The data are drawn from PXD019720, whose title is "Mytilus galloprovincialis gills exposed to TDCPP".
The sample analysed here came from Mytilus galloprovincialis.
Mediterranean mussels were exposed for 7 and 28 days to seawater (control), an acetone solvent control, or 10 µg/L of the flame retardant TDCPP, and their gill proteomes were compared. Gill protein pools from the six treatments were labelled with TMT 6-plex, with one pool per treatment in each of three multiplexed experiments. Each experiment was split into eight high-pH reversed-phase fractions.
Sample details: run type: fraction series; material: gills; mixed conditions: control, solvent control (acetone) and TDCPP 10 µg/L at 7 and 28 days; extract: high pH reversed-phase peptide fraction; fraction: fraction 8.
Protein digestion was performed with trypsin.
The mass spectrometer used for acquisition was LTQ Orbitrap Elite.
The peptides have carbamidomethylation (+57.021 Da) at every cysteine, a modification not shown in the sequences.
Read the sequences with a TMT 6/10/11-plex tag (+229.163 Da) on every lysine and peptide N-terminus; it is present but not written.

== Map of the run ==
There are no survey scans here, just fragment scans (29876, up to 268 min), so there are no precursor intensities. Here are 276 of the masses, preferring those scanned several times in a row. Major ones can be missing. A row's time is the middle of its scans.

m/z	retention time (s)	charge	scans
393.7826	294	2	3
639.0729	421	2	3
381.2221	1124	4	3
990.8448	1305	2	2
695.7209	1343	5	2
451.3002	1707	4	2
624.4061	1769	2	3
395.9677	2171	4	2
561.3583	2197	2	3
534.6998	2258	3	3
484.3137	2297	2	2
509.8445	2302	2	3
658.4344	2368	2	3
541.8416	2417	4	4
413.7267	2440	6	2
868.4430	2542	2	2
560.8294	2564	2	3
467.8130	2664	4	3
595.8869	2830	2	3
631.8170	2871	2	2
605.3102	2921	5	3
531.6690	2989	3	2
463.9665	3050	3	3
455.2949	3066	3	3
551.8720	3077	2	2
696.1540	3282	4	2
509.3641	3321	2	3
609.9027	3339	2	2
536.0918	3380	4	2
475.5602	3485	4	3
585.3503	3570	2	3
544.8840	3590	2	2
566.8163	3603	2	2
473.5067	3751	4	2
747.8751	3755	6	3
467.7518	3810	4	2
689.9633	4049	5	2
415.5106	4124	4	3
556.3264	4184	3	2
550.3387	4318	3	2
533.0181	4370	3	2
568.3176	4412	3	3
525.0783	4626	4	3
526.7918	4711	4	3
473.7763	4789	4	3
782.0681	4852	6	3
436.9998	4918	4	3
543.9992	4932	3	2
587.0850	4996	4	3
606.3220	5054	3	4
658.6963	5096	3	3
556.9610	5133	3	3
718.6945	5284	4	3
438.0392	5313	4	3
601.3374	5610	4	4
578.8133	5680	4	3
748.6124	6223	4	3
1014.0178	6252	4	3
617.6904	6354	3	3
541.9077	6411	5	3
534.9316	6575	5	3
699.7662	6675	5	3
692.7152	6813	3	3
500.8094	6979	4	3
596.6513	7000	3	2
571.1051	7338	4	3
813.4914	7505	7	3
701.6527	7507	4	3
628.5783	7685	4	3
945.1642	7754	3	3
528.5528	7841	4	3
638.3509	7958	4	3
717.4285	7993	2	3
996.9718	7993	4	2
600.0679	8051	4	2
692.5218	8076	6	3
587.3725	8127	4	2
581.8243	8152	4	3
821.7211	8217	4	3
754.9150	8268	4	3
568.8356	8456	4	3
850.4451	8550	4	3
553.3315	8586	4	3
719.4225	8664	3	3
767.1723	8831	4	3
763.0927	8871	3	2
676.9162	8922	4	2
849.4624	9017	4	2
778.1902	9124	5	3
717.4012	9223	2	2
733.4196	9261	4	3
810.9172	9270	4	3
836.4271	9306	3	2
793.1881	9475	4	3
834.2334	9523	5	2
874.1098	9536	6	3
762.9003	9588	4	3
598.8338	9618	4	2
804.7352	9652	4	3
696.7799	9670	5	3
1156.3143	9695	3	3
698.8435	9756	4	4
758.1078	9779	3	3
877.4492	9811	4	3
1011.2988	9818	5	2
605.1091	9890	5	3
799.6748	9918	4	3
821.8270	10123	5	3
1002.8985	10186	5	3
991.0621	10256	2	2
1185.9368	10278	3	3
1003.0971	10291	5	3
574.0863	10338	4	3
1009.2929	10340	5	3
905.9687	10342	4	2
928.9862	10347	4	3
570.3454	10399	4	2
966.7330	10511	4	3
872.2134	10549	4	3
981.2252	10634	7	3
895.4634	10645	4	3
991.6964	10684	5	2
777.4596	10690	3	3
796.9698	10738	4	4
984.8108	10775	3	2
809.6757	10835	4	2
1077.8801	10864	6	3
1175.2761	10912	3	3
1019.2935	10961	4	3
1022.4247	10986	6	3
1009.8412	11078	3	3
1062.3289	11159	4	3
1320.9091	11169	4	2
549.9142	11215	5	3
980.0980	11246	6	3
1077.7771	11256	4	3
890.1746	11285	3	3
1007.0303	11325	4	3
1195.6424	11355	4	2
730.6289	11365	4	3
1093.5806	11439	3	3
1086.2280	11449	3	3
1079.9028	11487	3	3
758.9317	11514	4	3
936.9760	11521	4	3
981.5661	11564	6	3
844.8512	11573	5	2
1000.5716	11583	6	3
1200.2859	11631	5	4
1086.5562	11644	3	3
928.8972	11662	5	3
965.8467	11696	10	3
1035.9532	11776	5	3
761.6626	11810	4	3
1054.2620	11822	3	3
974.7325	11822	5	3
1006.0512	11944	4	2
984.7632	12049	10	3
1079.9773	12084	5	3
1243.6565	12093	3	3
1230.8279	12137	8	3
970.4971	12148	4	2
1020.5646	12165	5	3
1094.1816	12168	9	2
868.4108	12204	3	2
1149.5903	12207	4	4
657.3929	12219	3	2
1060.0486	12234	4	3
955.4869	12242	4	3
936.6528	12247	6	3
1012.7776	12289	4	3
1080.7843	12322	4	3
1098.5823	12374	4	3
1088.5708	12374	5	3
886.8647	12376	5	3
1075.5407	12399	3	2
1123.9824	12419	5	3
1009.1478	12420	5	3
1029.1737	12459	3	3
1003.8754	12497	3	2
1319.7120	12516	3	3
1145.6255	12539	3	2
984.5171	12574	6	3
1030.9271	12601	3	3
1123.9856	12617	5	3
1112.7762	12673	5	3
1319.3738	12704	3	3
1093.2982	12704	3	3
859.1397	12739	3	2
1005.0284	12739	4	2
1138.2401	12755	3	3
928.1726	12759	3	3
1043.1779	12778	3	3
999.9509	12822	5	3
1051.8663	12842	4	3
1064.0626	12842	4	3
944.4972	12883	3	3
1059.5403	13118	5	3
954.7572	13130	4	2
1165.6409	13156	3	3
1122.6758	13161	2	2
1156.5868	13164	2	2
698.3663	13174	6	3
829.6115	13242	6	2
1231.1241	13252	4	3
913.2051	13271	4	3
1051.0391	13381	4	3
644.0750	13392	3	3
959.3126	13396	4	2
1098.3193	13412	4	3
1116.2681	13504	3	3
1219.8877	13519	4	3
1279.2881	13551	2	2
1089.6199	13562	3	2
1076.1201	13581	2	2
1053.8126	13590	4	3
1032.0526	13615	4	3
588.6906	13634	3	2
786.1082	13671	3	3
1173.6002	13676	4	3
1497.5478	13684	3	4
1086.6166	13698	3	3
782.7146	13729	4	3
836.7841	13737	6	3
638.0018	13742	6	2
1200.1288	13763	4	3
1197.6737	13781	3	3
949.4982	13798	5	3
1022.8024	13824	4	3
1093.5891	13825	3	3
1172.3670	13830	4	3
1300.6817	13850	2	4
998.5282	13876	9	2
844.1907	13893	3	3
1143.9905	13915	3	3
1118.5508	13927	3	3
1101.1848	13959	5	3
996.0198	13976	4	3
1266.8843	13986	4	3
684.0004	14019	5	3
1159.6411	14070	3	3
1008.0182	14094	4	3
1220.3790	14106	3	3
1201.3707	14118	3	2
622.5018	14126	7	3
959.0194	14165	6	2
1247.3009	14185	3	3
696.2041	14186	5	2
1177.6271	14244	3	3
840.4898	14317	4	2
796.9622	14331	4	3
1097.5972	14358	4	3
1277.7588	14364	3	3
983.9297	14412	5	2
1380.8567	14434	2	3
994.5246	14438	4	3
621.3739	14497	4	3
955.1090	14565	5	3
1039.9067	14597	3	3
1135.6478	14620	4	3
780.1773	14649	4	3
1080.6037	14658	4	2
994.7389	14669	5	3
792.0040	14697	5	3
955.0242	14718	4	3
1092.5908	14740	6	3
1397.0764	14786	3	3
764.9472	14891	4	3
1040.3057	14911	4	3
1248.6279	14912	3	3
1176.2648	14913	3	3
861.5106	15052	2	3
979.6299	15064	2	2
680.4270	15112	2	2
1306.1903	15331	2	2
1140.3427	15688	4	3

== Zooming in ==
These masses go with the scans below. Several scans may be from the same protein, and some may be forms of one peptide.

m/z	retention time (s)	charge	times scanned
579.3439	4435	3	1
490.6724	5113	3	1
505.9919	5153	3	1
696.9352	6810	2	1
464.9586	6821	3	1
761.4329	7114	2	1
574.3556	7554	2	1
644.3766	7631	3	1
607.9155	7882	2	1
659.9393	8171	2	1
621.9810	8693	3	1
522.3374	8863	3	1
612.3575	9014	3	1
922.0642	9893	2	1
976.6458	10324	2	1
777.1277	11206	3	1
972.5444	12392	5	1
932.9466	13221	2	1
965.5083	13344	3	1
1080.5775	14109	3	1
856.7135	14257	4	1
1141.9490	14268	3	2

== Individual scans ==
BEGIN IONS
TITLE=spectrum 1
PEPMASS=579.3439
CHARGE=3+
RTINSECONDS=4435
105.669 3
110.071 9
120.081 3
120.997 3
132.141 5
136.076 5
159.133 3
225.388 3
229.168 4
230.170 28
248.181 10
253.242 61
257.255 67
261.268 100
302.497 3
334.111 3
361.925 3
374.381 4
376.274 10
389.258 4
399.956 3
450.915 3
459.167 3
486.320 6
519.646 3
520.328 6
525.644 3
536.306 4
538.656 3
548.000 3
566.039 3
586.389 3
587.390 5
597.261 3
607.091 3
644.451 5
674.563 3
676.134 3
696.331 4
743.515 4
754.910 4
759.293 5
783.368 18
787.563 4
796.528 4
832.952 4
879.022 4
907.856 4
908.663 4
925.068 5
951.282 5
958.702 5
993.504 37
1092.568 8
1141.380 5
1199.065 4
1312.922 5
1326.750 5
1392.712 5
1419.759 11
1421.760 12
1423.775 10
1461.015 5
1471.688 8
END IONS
Sequence: GKVPLSCCK
Confidence in the match: 0.99
From: Tetraspanin (MGAL_10B083770, A0A8B6FF17)
Peak identities: 230.170 whole tag, 376.274 y1, 536.306 y2, 644.451 b2, 696.331 y3, 743.515 b3, 783.368 y4, 993.504 y6, 1092.568 y7

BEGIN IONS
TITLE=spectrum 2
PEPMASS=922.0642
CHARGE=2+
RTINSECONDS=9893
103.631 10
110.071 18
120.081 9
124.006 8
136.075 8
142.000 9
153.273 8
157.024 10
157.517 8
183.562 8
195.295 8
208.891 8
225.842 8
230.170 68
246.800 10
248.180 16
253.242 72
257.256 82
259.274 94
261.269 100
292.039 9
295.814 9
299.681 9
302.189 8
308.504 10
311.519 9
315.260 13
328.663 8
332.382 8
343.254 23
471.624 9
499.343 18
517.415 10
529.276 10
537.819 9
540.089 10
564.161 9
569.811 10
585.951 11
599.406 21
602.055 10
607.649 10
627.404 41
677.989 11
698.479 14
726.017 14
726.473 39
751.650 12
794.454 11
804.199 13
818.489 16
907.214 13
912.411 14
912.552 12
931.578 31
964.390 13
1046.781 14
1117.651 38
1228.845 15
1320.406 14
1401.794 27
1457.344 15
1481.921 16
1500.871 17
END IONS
Sequence: LVGQVWLGGSIQK
Confidence in the match: 0.99
From: Selenium-binding protein 1 (MGAL_10B044391, A0A8B6CP85)
Peak identities: 230.170 whole tag, 315.260 a1, 343.254 b1, 499.343 b3, 599.406 y3-H2O, 627.404 b4, 698.479 a5, 726.473 b5, 818.489 y6, 912.552 b6, 931.578 y7, 1117.651 y8, 1401.794 y11, 1500.871 y12

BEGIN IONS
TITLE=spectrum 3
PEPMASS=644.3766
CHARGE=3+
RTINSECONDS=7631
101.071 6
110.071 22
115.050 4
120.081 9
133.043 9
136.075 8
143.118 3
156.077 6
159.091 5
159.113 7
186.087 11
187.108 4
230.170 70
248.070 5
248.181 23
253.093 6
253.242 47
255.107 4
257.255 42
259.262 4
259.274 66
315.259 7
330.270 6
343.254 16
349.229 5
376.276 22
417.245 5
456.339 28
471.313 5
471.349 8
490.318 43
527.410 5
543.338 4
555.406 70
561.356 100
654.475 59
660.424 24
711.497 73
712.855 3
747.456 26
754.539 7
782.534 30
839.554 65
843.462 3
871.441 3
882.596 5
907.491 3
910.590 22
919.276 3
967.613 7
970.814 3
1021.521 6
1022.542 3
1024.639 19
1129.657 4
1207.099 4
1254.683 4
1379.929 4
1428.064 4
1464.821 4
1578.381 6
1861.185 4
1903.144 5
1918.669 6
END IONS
Sequence: ILVVGAGAGGCSVANK
Confidence in the match: 0.99
From: Sulfide:quinone oxidoreductase, mitochondrial (MGAL_10B057664, A0A8B6H7H1)
Peak identities: 115.050 int(GG), 133.043 immonium C(cam), 159.113 int(SV-CO), 186.087 int(AN), 187.108 int(SV), 230.170 whole tag, 248.070 int(CS), 315.259 a1, 343.254 b1, 376.276 y1, 456.339 b2, 490.318 y2, 527.410 a3, 555.406 b3, 561.356 y3, 654.475 b4, 660.424 y4, 711.497 b5, 747.456 y5, 754.539 a6, 782.534 b6, 839.554 b7, 882.596 a8, 907.491 y6, 910.590 b8, 967.613 b9, 1021.521 y8, 1024.639 b10

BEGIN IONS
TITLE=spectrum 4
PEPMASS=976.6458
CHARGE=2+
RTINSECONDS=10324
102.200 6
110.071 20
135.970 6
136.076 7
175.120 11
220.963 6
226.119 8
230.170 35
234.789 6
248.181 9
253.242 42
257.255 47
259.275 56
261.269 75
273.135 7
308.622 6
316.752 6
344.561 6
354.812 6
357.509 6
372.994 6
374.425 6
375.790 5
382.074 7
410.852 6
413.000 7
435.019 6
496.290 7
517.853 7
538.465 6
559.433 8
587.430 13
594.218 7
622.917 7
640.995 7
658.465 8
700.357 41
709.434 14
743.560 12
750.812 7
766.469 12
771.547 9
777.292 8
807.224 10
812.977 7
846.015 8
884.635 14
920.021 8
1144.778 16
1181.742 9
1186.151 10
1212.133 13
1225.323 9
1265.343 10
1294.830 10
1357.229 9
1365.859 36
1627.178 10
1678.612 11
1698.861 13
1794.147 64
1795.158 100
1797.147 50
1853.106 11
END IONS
Sequence: KAIIIFVPVPQLR
Confidence in the match: 0.99
From: 40S ribosomal protein S7 (MGAL_10B002301, A0A8B6BS10)
Peak identities: 175.120 y1, 230.170 whole tag, 496.290 y4-NH3, 559.433 a1, 587.430 b1, 658.465 b2, 709.434 y6, 743.560 a3, 771.547 b3, 884.635 b4, 1144.778 b6, 1181.742 y10, 1294.830 y11, 1365.859 y12

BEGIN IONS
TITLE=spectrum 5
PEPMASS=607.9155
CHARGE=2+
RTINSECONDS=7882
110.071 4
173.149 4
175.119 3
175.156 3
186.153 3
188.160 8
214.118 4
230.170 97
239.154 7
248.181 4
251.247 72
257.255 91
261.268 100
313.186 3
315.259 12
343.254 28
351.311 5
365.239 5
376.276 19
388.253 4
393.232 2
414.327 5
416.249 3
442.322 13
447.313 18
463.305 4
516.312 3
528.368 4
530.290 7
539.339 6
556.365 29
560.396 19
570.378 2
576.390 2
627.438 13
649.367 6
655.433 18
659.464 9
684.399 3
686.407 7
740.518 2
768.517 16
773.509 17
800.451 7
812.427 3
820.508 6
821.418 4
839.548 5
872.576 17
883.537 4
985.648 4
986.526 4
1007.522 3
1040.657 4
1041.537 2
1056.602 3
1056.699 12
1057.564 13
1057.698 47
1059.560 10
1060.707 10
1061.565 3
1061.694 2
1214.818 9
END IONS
Sequence: LVNVLAK
Confidence in the match: 0.99
From: Kynurenine---oxoglutarate transaminase / cysteine-S-conjugate beta-lyase / glutamine (MGAL_10B066677, A0A8B6CIR3)
Peak identities: 230.170 whole tag, 313.186 int(VNV), 315.259 a1, 343.254 b1, 376.276 y1, 414.327 a2, 442.322 b2, 447.313 y2, 528.368 a3, 539.339 b3-NH3, 556.365 b3, 560.396 y3, 627.438 a4, 655.433 b4, 659.464 y4, 740.518 a5, 768.517 b5, 773.509 y5, 839.548 b6, 872.576 y6, 1214.818 precursor

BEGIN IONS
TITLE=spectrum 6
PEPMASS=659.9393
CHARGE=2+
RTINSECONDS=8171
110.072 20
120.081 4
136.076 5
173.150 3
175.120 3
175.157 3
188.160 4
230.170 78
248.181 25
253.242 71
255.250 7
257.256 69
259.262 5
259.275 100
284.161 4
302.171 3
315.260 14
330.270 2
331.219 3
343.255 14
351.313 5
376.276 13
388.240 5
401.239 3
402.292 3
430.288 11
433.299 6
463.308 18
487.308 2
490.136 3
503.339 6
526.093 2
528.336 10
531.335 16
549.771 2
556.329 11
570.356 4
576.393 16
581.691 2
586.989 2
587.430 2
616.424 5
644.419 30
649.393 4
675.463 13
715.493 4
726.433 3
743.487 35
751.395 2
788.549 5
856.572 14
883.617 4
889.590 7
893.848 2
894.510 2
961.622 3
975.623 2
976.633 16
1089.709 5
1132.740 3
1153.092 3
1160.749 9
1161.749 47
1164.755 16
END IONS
Sequence: LSTLVISK
Confidence in the match: 0.99
From: Ig-like domain-containing protein (MGAL_10B014430, A0A8B6GQQ8)
Peak identities: 230.170 whole tag, 284.161 int(STL-H2O), 302.171 int(STL), 315.260 a1, 343.255 b1, 376.276 y1, 401.239 int(STLV), 402.292 a2, 430.288 b2, 463.308 y2, 503.339 a3, 531.335 b3, 576.393 y3, 616.424 a4, 644.419 b4, 675.463 y4, 715.493 a5, 743.487 b5, 788.549 y5, 856.572 b6, 889.590 y6, 976.633 y7

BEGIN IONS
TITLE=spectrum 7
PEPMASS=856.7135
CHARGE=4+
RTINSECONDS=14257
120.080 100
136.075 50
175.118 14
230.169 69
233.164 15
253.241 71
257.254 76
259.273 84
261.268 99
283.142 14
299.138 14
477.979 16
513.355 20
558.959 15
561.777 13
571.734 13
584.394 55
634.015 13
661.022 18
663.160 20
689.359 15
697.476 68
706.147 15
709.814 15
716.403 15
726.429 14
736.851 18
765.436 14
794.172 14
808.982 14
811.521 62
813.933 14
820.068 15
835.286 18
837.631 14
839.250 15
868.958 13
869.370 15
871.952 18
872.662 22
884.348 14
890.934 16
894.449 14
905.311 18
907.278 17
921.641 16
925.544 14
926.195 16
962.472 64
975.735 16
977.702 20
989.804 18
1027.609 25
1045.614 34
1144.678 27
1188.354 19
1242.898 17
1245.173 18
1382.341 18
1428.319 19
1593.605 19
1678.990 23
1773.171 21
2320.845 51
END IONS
Sequence: LGLALNFSVFYYEIMNKPEEACK
Confidence in the match: 0.90
From: 14-3-3 protein epsilon (MGAL_10B065428, A0A8B6HIS2)
Peak identities: 120.080 immonium F, 136.075 immonium Y, 230.169 whole tag, 513.355 b3, 584.394 b4, 697.476 b5, 811.521 b6, 962.472 y6, 1027.609 b8-H2O, 1045.614 b8, 1144.678 b9

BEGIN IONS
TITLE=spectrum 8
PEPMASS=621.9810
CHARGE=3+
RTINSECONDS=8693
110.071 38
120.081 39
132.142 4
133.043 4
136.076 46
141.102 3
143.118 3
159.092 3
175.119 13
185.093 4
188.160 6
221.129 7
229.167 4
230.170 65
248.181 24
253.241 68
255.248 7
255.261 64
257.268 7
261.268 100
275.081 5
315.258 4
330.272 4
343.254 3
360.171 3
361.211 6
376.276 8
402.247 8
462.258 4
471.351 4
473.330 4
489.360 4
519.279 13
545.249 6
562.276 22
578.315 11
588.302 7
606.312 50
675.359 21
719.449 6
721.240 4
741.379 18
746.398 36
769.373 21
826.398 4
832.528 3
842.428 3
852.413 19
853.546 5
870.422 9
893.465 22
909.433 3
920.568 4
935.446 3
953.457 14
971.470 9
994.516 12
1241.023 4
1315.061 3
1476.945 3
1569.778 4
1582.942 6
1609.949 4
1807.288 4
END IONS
Sequence: MTGSYTTFAICGGIR
Confidence in the match: 0.99
From: 40S ribosomal protein S21 (MGAL_10B049522, A0A8B6CK63)
Peak identities: 120.081 immonium F, 133.043 immonium C(cam), 136.076 immonium Y, 175.119 y1, 230.170 whole tag, 275.081 int(CGG), 361.211 b1, 402.247 y4, 462.258 b2, 519.279 b3, 545.249 y5-NH3, 562.276 y5, 578.315 a4, 588.302 b4-H2O, 606.312 b4, 675.359 y6, 741.379 a5, 746.398 y7, 769.373 b5, 842.428 a6, 852.413 b6-H2O, 870.422 b6, 893.465 y8, 953.457 b7-H2O, 971.470 b7, 994.516 y9

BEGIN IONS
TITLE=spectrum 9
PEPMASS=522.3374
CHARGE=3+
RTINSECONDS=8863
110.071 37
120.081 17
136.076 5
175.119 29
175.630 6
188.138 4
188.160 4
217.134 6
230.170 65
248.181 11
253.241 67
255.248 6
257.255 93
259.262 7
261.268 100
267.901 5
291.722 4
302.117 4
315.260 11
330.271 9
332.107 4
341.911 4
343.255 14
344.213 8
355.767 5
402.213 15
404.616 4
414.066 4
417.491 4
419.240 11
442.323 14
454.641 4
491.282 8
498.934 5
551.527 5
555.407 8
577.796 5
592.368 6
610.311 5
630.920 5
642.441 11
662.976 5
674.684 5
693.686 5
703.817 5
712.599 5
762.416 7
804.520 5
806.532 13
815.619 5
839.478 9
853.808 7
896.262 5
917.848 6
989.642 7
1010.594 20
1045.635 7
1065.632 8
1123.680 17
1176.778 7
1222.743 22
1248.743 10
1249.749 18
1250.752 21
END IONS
Sequence: IVISFKPFR
Confidence in the match: 0.99
From: Neutral alpha-glucosidase AB (MGAL_10B088361, A0A8B6E2Z9)
Peak identities: 120.081 immonium F, 175.119 y1, 230.170 whole tag, 315.260 a1, 343.255 b1, 402.213 y3-NH3, 419.240 y3, 442.323 b2, 555.407 b3, 592.368 int(SFK), 642.441 b4, 1010.594 y6, 1123.680 y7, 1222.743 y8

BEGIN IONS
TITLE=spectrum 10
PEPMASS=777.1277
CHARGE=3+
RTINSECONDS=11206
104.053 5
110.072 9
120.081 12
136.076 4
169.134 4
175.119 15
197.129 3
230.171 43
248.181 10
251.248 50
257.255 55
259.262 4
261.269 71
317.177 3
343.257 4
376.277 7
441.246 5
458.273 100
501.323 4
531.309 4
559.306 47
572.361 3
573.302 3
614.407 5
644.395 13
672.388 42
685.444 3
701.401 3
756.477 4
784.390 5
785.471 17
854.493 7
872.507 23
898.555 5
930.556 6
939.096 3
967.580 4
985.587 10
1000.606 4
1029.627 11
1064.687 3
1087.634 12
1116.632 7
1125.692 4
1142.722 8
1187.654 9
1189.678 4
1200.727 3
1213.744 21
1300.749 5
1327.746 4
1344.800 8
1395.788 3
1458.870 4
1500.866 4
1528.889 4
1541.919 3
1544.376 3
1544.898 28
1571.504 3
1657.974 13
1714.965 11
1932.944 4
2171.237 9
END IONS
Sequence: GGTNIISLMAIVKDPVSR
Confidence in the match: 0.99
From: non-specific serine/threonine protein kinase (MGAL_10B043478, A0A8B6G6Y8)
Peak identities: 104.053 immonium M, 169.134 int(PV-CO), 175.119 y1, 197.129 int(PV), 230.171 whole tag, 441.246 y4-NH3, 458.273 y4, 531.309 a4, 559.306 b4, 572.361 int(VKD), 573.302 y5, 644.395 a5, 672.388 b5, 685.444 int(IVKD), 785.471 b6, 854.493 b7-H2O, 872.507 b7, 930.556 y6, 967.580 b8-H2O, 985.587 b8, 1029.627 y7, 1116.632 b9, 1125.692 y8-NH3, 1142.722 y8, 1187.654 b10, 1213.744 y9, 1300.749 b11, 1327.746 y10-NH3, 1344.800 y10, 1544.898 y12, 1657.974 y13

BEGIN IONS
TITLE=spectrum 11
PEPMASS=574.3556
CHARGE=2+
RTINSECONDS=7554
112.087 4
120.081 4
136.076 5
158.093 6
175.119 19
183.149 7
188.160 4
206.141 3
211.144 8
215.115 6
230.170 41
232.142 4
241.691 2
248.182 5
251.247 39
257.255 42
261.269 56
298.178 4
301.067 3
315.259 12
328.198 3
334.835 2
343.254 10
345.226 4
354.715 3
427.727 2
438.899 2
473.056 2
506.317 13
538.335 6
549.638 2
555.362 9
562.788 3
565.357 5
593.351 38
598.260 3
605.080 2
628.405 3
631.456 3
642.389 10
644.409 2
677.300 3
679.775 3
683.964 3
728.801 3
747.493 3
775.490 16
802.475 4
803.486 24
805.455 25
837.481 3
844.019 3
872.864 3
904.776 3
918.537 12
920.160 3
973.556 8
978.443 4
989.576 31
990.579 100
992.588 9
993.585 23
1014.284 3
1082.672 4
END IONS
Sequence: LYSPLIGR
Confidence in the match: 0.99
From: a variant or close relative of Kynurenine---oxoglutarate transaminase / cysteine-S-conjugate beta-lyase / glutamine (MGAL_10B066677, A0A8B6CIR3)
Peak identities: 112.087 immonium R-NH3, 136.076 immonium Y, 158.093 y1-NH3, 175.119 y1, 215.115 y2-NH3, 230.170 whole tag, 232.142 y2, 298.178 int(SPL), 315.259 a1, 328.198 y3-NH3, 343.254 b1, 345.226 y3, 506.317 b2, 538.335 y5-NH3, 555.362 y5, 565.357 precursor-H2O++, 593.351 b3, 642.389 y6, 775.490 a5, 803.486 b5, 805.455 y7

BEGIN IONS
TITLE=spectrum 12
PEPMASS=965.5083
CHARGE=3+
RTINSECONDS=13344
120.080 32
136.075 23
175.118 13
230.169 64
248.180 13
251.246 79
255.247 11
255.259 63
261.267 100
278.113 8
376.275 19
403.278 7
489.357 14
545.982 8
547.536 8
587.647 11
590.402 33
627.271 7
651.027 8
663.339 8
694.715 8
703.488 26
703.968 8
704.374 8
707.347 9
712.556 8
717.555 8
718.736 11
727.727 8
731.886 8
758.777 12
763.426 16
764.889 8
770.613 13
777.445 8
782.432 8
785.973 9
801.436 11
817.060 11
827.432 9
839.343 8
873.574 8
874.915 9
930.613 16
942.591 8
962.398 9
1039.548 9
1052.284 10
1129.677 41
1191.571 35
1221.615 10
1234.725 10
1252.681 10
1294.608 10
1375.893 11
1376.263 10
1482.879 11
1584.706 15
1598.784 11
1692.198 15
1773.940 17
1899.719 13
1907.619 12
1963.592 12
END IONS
Sequence: RPYGGGEMNMFNFAYNLITLK
Confidence in the match: 0.90
From: CD109 antigen (MGAL_10B009140, A0A8B6GYA0)
Peak identities: 120.080 immonium F, 136.075 immonium Y, 230.169 whole tag, 376.275 y1, 489.357 y2, 590.402 y3, 703.488 y4, 930.613 y6, 1191.571 b9

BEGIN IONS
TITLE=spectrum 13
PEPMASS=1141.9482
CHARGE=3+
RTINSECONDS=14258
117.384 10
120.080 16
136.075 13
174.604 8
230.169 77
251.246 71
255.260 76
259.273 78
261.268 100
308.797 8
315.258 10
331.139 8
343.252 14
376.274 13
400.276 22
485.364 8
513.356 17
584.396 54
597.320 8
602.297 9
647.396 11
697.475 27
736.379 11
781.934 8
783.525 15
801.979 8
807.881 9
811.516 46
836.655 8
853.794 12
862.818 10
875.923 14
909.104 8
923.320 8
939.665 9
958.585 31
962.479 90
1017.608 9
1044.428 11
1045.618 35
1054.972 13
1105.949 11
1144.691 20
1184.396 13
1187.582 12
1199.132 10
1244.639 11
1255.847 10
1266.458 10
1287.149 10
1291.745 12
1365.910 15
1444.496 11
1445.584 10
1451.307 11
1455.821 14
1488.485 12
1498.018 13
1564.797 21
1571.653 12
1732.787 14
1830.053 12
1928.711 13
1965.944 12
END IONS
Same neutral mass as scan 7, at another charge and at about the same time. Shared peaks include scan 7's b3, b4, b5, b6, b8, b9 and y6.
Sequence: LGLALNFSVFYYEIMNKPEEACK
Confidence in the match: 0.99
From: 14-3-3 protein epsilon (MGAL_10B065428, A0A8B6HIS2)
Peak identities: 120.080 immonium F, 136.075 immonium Y, 230.169 whole tag, 315.258 a1, 343.252 b1, 376.274 y1, 400.276 b2, 485.364 a3, 513.356 b3, 584.396 b4, 697.475 b5, 736.379 y4, 783.525 a6, 811.516 b6, 958.585 b7, 962.479 y6, 1045.618 b8, 1144.691 b9, 1291.745 b10, 1564.797 y9

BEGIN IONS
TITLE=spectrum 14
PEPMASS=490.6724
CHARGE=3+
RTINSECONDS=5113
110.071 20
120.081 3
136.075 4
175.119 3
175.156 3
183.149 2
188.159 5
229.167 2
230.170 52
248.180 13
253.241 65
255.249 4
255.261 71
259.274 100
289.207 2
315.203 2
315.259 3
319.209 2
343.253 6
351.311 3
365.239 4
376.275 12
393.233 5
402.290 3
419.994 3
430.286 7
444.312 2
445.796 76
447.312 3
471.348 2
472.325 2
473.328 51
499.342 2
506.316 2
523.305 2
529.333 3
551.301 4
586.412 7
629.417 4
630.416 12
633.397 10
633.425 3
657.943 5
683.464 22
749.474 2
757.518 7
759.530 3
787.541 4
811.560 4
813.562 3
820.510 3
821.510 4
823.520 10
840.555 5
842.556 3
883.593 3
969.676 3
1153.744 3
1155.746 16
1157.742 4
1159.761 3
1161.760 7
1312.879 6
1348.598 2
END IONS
Sequence: SLKPLPK
Confidence in the match: 0.80
From: Fibropellin-1 (MGAL_10B054066, A0A8B6ETV1), if the peptide is right
Peak identities: 230.170 whole tag, 289.207 a1, 376.275 y1, 402.290 a2, 430.286 b2, 473.328 y2, 499.342 b5++, 586.412 y3, 683.464 y4, 787.541 b3

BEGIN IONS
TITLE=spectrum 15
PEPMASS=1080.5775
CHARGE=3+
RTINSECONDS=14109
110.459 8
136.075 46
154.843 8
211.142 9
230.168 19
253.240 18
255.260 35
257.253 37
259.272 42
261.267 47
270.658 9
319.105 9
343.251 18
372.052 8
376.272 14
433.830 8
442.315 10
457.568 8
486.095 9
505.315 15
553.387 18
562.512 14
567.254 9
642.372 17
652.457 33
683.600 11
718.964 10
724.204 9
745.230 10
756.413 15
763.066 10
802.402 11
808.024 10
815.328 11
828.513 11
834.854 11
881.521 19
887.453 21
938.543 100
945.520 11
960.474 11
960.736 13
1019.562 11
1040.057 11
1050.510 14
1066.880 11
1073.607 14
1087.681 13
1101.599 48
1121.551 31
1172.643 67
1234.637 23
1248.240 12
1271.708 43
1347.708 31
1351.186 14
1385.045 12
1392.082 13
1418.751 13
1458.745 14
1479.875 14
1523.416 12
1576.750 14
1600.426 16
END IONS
Sequence: LPLVNDGYAVQSTAYALLAYMNHEK
Confidence in the match: 0.99
From: CD109 antigen (MGAL_10B009140, A0A8B6GYA0)
Peak identities: 136.075 immonium Y, 211.142 int(PL), 230.168 whole tag, 343.251 b1, 376.272 y1, 505.315 y2, 553.387 b3, 642.372 y3, 652.457 b4, 756.413 y4, 881.521 b6, 887.453 y5, 938.543 b7, 1050.510 y6, 1073.607 a8, 1101.599 b8, 1121.551 y7, 1172.643 b9, 1234.637 y8, 1271.708 b10, 1347.708 y9, 1418.751 y10

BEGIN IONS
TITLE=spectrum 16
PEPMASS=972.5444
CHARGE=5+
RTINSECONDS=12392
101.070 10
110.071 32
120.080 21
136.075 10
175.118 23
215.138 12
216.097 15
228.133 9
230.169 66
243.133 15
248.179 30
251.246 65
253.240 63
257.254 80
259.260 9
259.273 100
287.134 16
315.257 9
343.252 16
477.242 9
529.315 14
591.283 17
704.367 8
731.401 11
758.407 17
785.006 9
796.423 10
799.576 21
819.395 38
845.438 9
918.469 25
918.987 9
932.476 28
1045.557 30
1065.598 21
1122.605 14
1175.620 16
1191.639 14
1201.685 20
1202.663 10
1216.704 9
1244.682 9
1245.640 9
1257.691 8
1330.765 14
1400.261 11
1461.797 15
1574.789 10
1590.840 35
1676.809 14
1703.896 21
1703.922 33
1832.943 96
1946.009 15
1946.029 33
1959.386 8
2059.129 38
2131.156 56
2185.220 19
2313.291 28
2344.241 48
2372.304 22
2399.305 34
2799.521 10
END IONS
Sequence: IVKPQGEKPDEFEQSISQALLELEMNSDLKQQLR picked at isotope +1
Confidence in the match: 0.90
From: 40S ribosomal protein S7 (MGAL_10B002301, A0A8B6BS10)
Peak identities: 101.070 immonium Q, 120.080 immonium F, 175.118 y1, 230.169 whole tag, 287.134 int(SQA), 315.257 a1, 343.252 b1, 731.401 y10++, 799.576 b3, 1065.598 y16++, 1216.704 y8, 1330.765 y9, 1400.261 b19++, 1461.797 y10, 1590.840 y11, 1703.922 y12, 1832.943 y13, 1946.029 y14, 2059.129 y15, 2185.220 b13, 2313.291 b14, 2799.521 b19

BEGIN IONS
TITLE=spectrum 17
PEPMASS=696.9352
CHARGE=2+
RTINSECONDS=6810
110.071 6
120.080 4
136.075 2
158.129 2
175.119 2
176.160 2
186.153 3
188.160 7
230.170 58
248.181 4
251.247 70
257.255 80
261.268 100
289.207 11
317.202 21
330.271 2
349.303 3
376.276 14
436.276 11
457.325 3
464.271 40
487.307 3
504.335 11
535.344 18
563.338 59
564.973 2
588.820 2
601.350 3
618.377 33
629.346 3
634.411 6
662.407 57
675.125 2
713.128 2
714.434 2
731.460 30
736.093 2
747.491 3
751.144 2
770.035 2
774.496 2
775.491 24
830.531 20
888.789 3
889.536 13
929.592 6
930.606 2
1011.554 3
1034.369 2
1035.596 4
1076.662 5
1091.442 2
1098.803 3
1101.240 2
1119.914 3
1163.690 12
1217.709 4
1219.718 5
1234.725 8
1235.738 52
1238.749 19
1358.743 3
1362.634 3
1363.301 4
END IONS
Sequence: SFVVINQK
Confidence in the match: 0.99
From: T-complex protein 1 subunit zeta (MGAL_10B007667, A0A8B6F9J1)
Peak identities: 120.080 immonium F, 230.170 whole tag, 289.207 a1, 317.202 b1, 376.276 y1, 436.276 a2, 464.271 b2, 487.307 y2-NH3, 504.335 y2, 535.344 a3, 563.338 b3, 601.350 y3-NH3, 618.377 y3, 634.411 a4, 662.407 b4, 714.434 y4-NH3, 731.460 y4, 775.491 b5, 830.531 y5, 889.536 b6, 929.592 y6, 1076.662 y7

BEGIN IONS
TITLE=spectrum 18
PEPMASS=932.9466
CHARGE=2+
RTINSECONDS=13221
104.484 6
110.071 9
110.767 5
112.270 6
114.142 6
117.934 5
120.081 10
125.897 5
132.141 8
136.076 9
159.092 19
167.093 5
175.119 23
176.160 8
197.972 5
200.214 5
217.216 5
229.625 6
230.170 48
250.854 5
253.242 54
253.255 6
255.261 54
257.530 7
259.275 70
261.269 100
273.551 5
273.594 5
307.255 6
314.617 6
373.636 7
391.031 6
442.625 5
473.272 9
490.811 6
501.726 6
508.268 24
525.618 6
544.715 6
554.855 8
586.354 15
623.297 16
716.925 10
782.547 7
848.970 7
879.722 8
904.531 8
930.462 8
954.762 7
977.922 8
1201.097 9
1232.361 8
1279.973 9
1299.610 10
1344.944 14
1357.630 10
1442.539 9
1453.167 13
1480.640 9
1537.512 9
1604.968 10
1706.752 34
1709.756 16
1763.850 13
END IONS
Sequence: WGLFSSGYDDWFR
Confidence in the match: 0.80
From: MACPF domain-containing protein (MGAL_10B041098, A0A8B6H884), if the peptide is right
Peak identities: 120.081 immonium F, 136.076 immonium Y, 159.092 immonium W, 175.119 y1, 230.170 whole tag, 473.272 b2, 508.268 y3, 586.354 b3, 623.297 y4, 1357.630 b10

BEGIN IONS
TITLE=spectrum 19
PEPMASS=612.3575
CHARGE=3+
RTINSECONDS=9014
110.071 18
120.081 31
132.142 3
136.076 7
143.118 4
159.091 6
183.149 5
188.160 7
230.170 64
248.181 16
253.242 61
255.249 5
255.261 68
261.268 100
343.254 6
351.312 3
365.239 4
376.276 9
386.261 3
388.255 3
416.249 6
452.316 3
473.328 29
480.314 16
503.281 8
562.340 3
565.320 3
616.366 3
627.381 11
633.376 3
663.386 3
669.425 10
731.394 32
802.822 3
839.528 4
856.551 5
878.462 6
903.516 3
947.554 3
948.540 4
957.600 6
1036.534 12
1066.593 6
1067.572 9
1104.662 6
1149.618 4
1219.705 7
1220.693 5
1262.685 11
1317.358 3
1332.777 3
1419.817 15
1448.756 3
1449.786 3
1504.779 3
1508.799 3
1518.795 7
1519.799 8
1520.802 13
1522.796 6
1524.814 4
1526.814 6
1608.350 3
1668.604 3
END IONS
Sequence: WSIDFTGIGRPK
Confidence in the match: 0.99
From: ER membrane protein complex subunit 4 (MGAL_10B035208, A0A8B6EDA1)
Peak identities: 120.081 immonium F, 159.091 immonium W, 230.170 whole tag, 376.276 y1, 388.255 a1, 416.249 b1, 473.328 y2, 503.281 b2, 616.366 b3, 669.425 y4-NH3, 731.394 b4, 839.528 y6-NH3, 856.551 y6, 878.462 b5, 957.600 y7, 1036.534 b7, 1104.662 y8, 1149.618 b8, 1219.705 y9, 1332.777 y10, 1419.817 y11

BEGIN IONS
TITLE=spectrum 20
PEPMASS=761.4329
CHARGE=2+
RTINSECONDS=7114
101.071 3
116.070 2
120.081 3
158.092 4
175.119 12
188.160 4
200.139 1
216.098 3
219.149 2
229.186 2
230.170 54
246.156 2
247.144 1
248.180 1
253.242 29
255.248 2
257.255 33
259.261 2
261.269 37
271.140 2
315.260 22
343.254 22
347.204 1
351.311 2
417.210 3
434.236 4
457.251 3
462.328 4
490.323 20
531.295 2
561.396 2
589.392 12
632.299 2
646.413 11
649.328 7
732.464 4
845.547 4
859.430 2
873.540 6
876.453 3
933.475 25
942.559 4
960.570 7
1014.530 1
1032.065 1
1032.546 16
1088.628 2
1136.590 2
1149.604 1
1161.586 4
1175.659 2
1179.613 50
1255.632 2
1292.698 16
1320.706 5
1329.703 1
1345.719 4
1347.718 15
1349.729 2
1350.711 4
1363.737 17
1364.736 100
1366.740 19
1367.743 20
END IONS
Sequence: IFVGNLSQSTAR
Confidence in the match: 0.99
From: RNA-binding protein 4 (MGAL_10B084481, A0A8B6FIE8)
Peak identities: 101.071 immonium Q, 120.081 immonium F, 158.092 y1-NH3, 175.119 y1, 230.170 whole tag, 246.156 y2, 271.140 int(VGN), 315.260 a1, 343.254 b1, 347.204 y3, 417.210 y4-NH3, 434.236 y4, 462.328 a2, 490.323 b2, 561.396 a3, 589.392 b3, 632.299 y6-NH3, 646.413 b4, 649.328 y6, 845.547 a6, 859.430 y8-NH3, 873.540 b6, 876.453 y8, 933.475 y9, 942.559 b7-H2O, 960.570 b7, 1014.530 y10-H2O, 1032.546 y10, 1088.628 b8, 1175.659 b9, 1179.613 y11

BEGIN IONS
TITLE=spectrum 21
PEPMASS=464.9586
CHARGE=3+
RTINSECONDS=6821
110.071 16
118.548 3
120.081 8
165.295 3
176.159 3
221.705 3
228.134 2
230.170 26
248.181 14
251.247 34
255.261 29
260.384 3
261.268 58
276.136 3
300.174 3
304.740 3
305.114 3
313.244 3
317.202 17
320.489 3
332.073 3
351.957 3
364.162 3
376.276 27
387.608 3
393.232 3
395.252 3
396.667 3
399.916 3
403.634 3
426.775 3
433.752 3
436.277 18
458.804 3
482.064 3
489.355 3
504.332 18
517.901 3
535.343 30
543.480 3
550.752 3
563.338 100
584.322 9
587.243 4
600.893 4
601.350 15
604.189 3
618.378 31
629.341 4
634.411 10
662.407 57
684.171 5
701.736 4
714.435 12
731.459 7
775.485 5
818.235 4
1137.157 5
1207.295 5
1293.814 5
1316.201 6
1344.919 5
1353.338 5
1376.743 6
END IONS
The same neutral mass as scan 17, at another charge and at about the same time. Recurring here: that scan's b1, b3, b4, b5, y1, y2, y3 and y4.
Sequence: SFVVINQK
Confidence in the match: 0.99
From: T-complex protein 1 subunit zeta (MGAL_10B007667, A0A8B6F9J1)
Peak identities: 120.081 immonium F, 228.134 int(IN), 230.170 whole tag, 317.202 b1, 376.276 y1, 436.277 a2, 504.332 y2, 535.343 a3, 563.338 b3, 601.350 y3-NH3, 618.378 y3, 634.411 a4, 662.407 b4, 714.435 y4-NH3, 731.459 y4, 775.485 b5

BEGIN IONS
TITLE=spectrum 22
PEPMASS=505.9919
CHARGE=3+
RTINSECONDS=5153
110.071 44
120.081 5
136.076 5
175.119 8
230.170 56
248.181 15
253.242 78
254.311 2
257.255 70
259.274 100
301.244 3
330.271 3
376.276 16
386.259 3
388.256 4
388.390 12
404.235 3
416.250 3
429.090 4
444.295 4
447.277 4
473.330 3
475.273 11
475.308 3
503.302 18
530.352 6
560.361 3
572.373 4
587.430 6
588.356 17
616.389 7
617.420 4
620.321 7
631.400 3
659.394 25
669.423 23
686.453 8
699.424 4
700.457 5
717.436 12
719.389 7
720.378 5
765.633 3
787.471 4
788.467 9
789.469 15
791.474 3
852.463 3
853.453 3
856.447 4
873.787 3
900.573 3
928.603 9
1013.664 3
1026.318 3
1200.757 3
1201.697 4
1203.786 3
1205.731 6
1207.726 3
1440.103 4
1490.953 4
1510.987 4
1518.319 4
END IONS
Sequence: SSVITIPGRK
Confidence in the match: 0.90
From: Uncharacterized protein (AM593_07605, A0A3L5TV25)
Peak identities: 230.170 whole tag, 376.276 y1, 404.235 b2, 475.308 a3, 503.302 b3, 572.373 y3-NH3, 616.389 b4, 669.423 y4-NH3, 686.453 y4, 699.424 b5-H2O, 717.436 b5, 900.573 y6, 1013.664 y7

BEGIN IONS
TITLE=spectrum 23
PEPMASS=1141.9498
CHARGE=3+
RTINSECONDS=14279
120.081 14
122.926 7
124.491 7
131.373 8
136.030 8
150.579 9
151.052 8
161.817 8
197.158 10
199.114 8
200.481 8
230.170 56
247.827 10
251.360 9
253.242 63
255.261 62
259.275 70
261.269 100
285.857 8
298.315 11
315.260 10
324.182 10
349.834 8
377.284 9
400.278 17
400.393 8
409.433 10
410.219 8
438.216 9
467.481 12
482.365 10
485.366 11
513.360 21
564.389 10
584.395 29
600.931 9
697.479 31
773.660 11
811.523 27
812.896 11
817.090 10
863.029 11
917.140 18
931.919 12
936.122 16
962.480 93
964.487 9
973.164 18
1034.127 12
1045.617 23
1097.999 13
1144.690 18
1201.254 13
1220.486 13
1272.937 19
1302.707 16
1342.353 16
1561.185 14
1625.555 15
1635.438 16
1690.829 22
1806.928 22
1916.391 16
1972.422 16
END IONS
The same neutral mass as scan 7, at another charge and at about the same time. Shared peaks include scan 7's b3, b4, b5, b6, b8, b9 and y6.
Sequence: LGLALNFSVFYYEIMNKPEEACK
Confidence in the match: 0.90
From: 14-3-3 protein epsilon (MGAL_10B065428, A0A8B6HIS2)
Peak identities: 120.081 immonium F, 230.170 whole tag, 315.260 a1, 400.278 b2, 485.366 a3, 513.360 b3, 584.395 b4, 697.479 b5, 811.523 b6, 962.480 y6, 1045.617 b8, 1144.690 b9, 1302.707 y7-NH3

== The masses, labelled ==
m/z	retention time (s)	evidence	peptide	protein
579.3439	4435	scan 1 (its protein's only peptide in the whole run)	GKVPLSCCK	Tetraspanin (A0A8B6FF17) (rests on one peptide)
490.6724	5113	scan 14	SLKPLPK (uncertain)	Fibropellin-1 (A0A8B6ETV1), if the peptide is right
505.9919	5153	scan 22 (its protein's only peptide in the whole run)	SSVITIPGRK	Uncharacterized protein (A0A3L5TV25) (rests on one peptide)
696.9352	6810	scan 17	SFVVINQK	T-complex protein 1 subunit zeta (A0A8B6F9J1)
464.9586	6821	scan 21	SFVVINQK	T-complex protein 1 subunit zeta (A0A8B6F9J1)
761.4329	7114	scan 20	IFVGNLSQSTAR	RNA-binding protein 4 (A0A8B6FIE8)
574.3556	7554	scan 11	LYSPLIGR	a variant or close relative of Kynurenine---oxoglutarate transaminase / cysteine-S-conjugate beta-lyase / glutamine (A0A8B6CIR3)
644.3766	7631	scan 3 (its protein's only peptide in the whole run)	ILVVGAGAGGCSVANK	Sulfide:quinone oxidoreductase, mitochondrial (A0A8B6H7H1) (rests on one peptide)
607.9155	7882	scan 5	LVNVLAK	Kynurenine---oxoglutarate transaminase / cysteine-S-conjugate beta-lyase / glutamine (A0A8B6CIR3)
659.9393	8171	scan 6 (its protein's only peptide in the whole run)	LSTLVISK	Ig-like domain-containing protein (A0A8B6GQQ8) (rests on one peptide)
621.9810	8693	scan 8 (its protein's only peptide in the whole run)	MTGSYTTFAICGGIR	40S ribosomal protein S21 (A0A8B6CK63) (rests on one peptide)
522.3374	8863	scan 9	IVISFKPFR	Neutral alpha-glucosidase AB (A0A8B6E2Z9)
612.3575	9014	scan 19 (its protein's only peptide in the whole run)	WSIDFTGIGRPK	ER membrane protein complex subunit 4 (A0A8B6EDA1) (rests on one peptide)
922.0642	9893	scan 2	LVGQVWLGGSIQK	Selenium-binding protein 1 (A0A8B6CP85)
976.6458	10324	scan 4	KAIIIFVPVPQLR	40S ribosomal protein S7 (A0A8B6BS10)
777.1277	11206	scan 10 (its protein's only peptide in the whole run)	GGTNIISLMAIVKDPVSR	non-specific serine/threonine protein kinase (A0A8B6G6Y8) (rests on one peptide)
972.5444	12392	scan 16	IVKPQGEKPDEFEQSISQALLELEMNSDLKQQLR picked at isotope +1	40S ribosomal protein S7 (A0A8B6BS10)
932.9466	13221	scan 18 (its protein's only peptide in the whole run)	WGLFSSGYDDWFR (uncertain)	MACPF domain-containing protein (A0A8B6H884), if the peptide is right (rests on one peptide)
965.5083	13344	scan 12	RPYGGGEMNMFNFAYNLITLK	CD109 antigen (A0A8B6GYA0)
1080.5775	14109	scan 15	LPLVNDGYAVQSTAYALLAYMNHEK	CD109 antigen (A0A8B6GYA0)
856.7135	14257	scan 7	LGLALNFSVFYYEIMNKPEEACK	14-3-3 protein epsilon (A0A8B6HIS2)
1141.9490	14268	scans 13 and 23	LGLALNFSVFYYEIMNKPEEACK	14-3-3 protein epsilon (A0A8B6HIS2)

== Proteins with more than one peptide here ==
- Scans 4 and 16: 2 peptides of 40S ribosomal protein S7 (MGAL_10B002301, A0A8B6BS10). These scans cover residues 8-41 and 57-69 of its 193 residues.
- Scans 5 and 11: 2 peptides of Kynurenine---oxoglutarate transaminase / cysteine-S-conjugate beta-lyase / glutamine (MGAL_10B066677, A0A8B6CIR3) or of its close relatives.
- Scans 12 and 15: 2 peptides of CD109 antigen (MGAL_10B009140, A0A8B6GYA0). These scans cover residues 1005-1025 and 1255-1279 of its 1589 residues.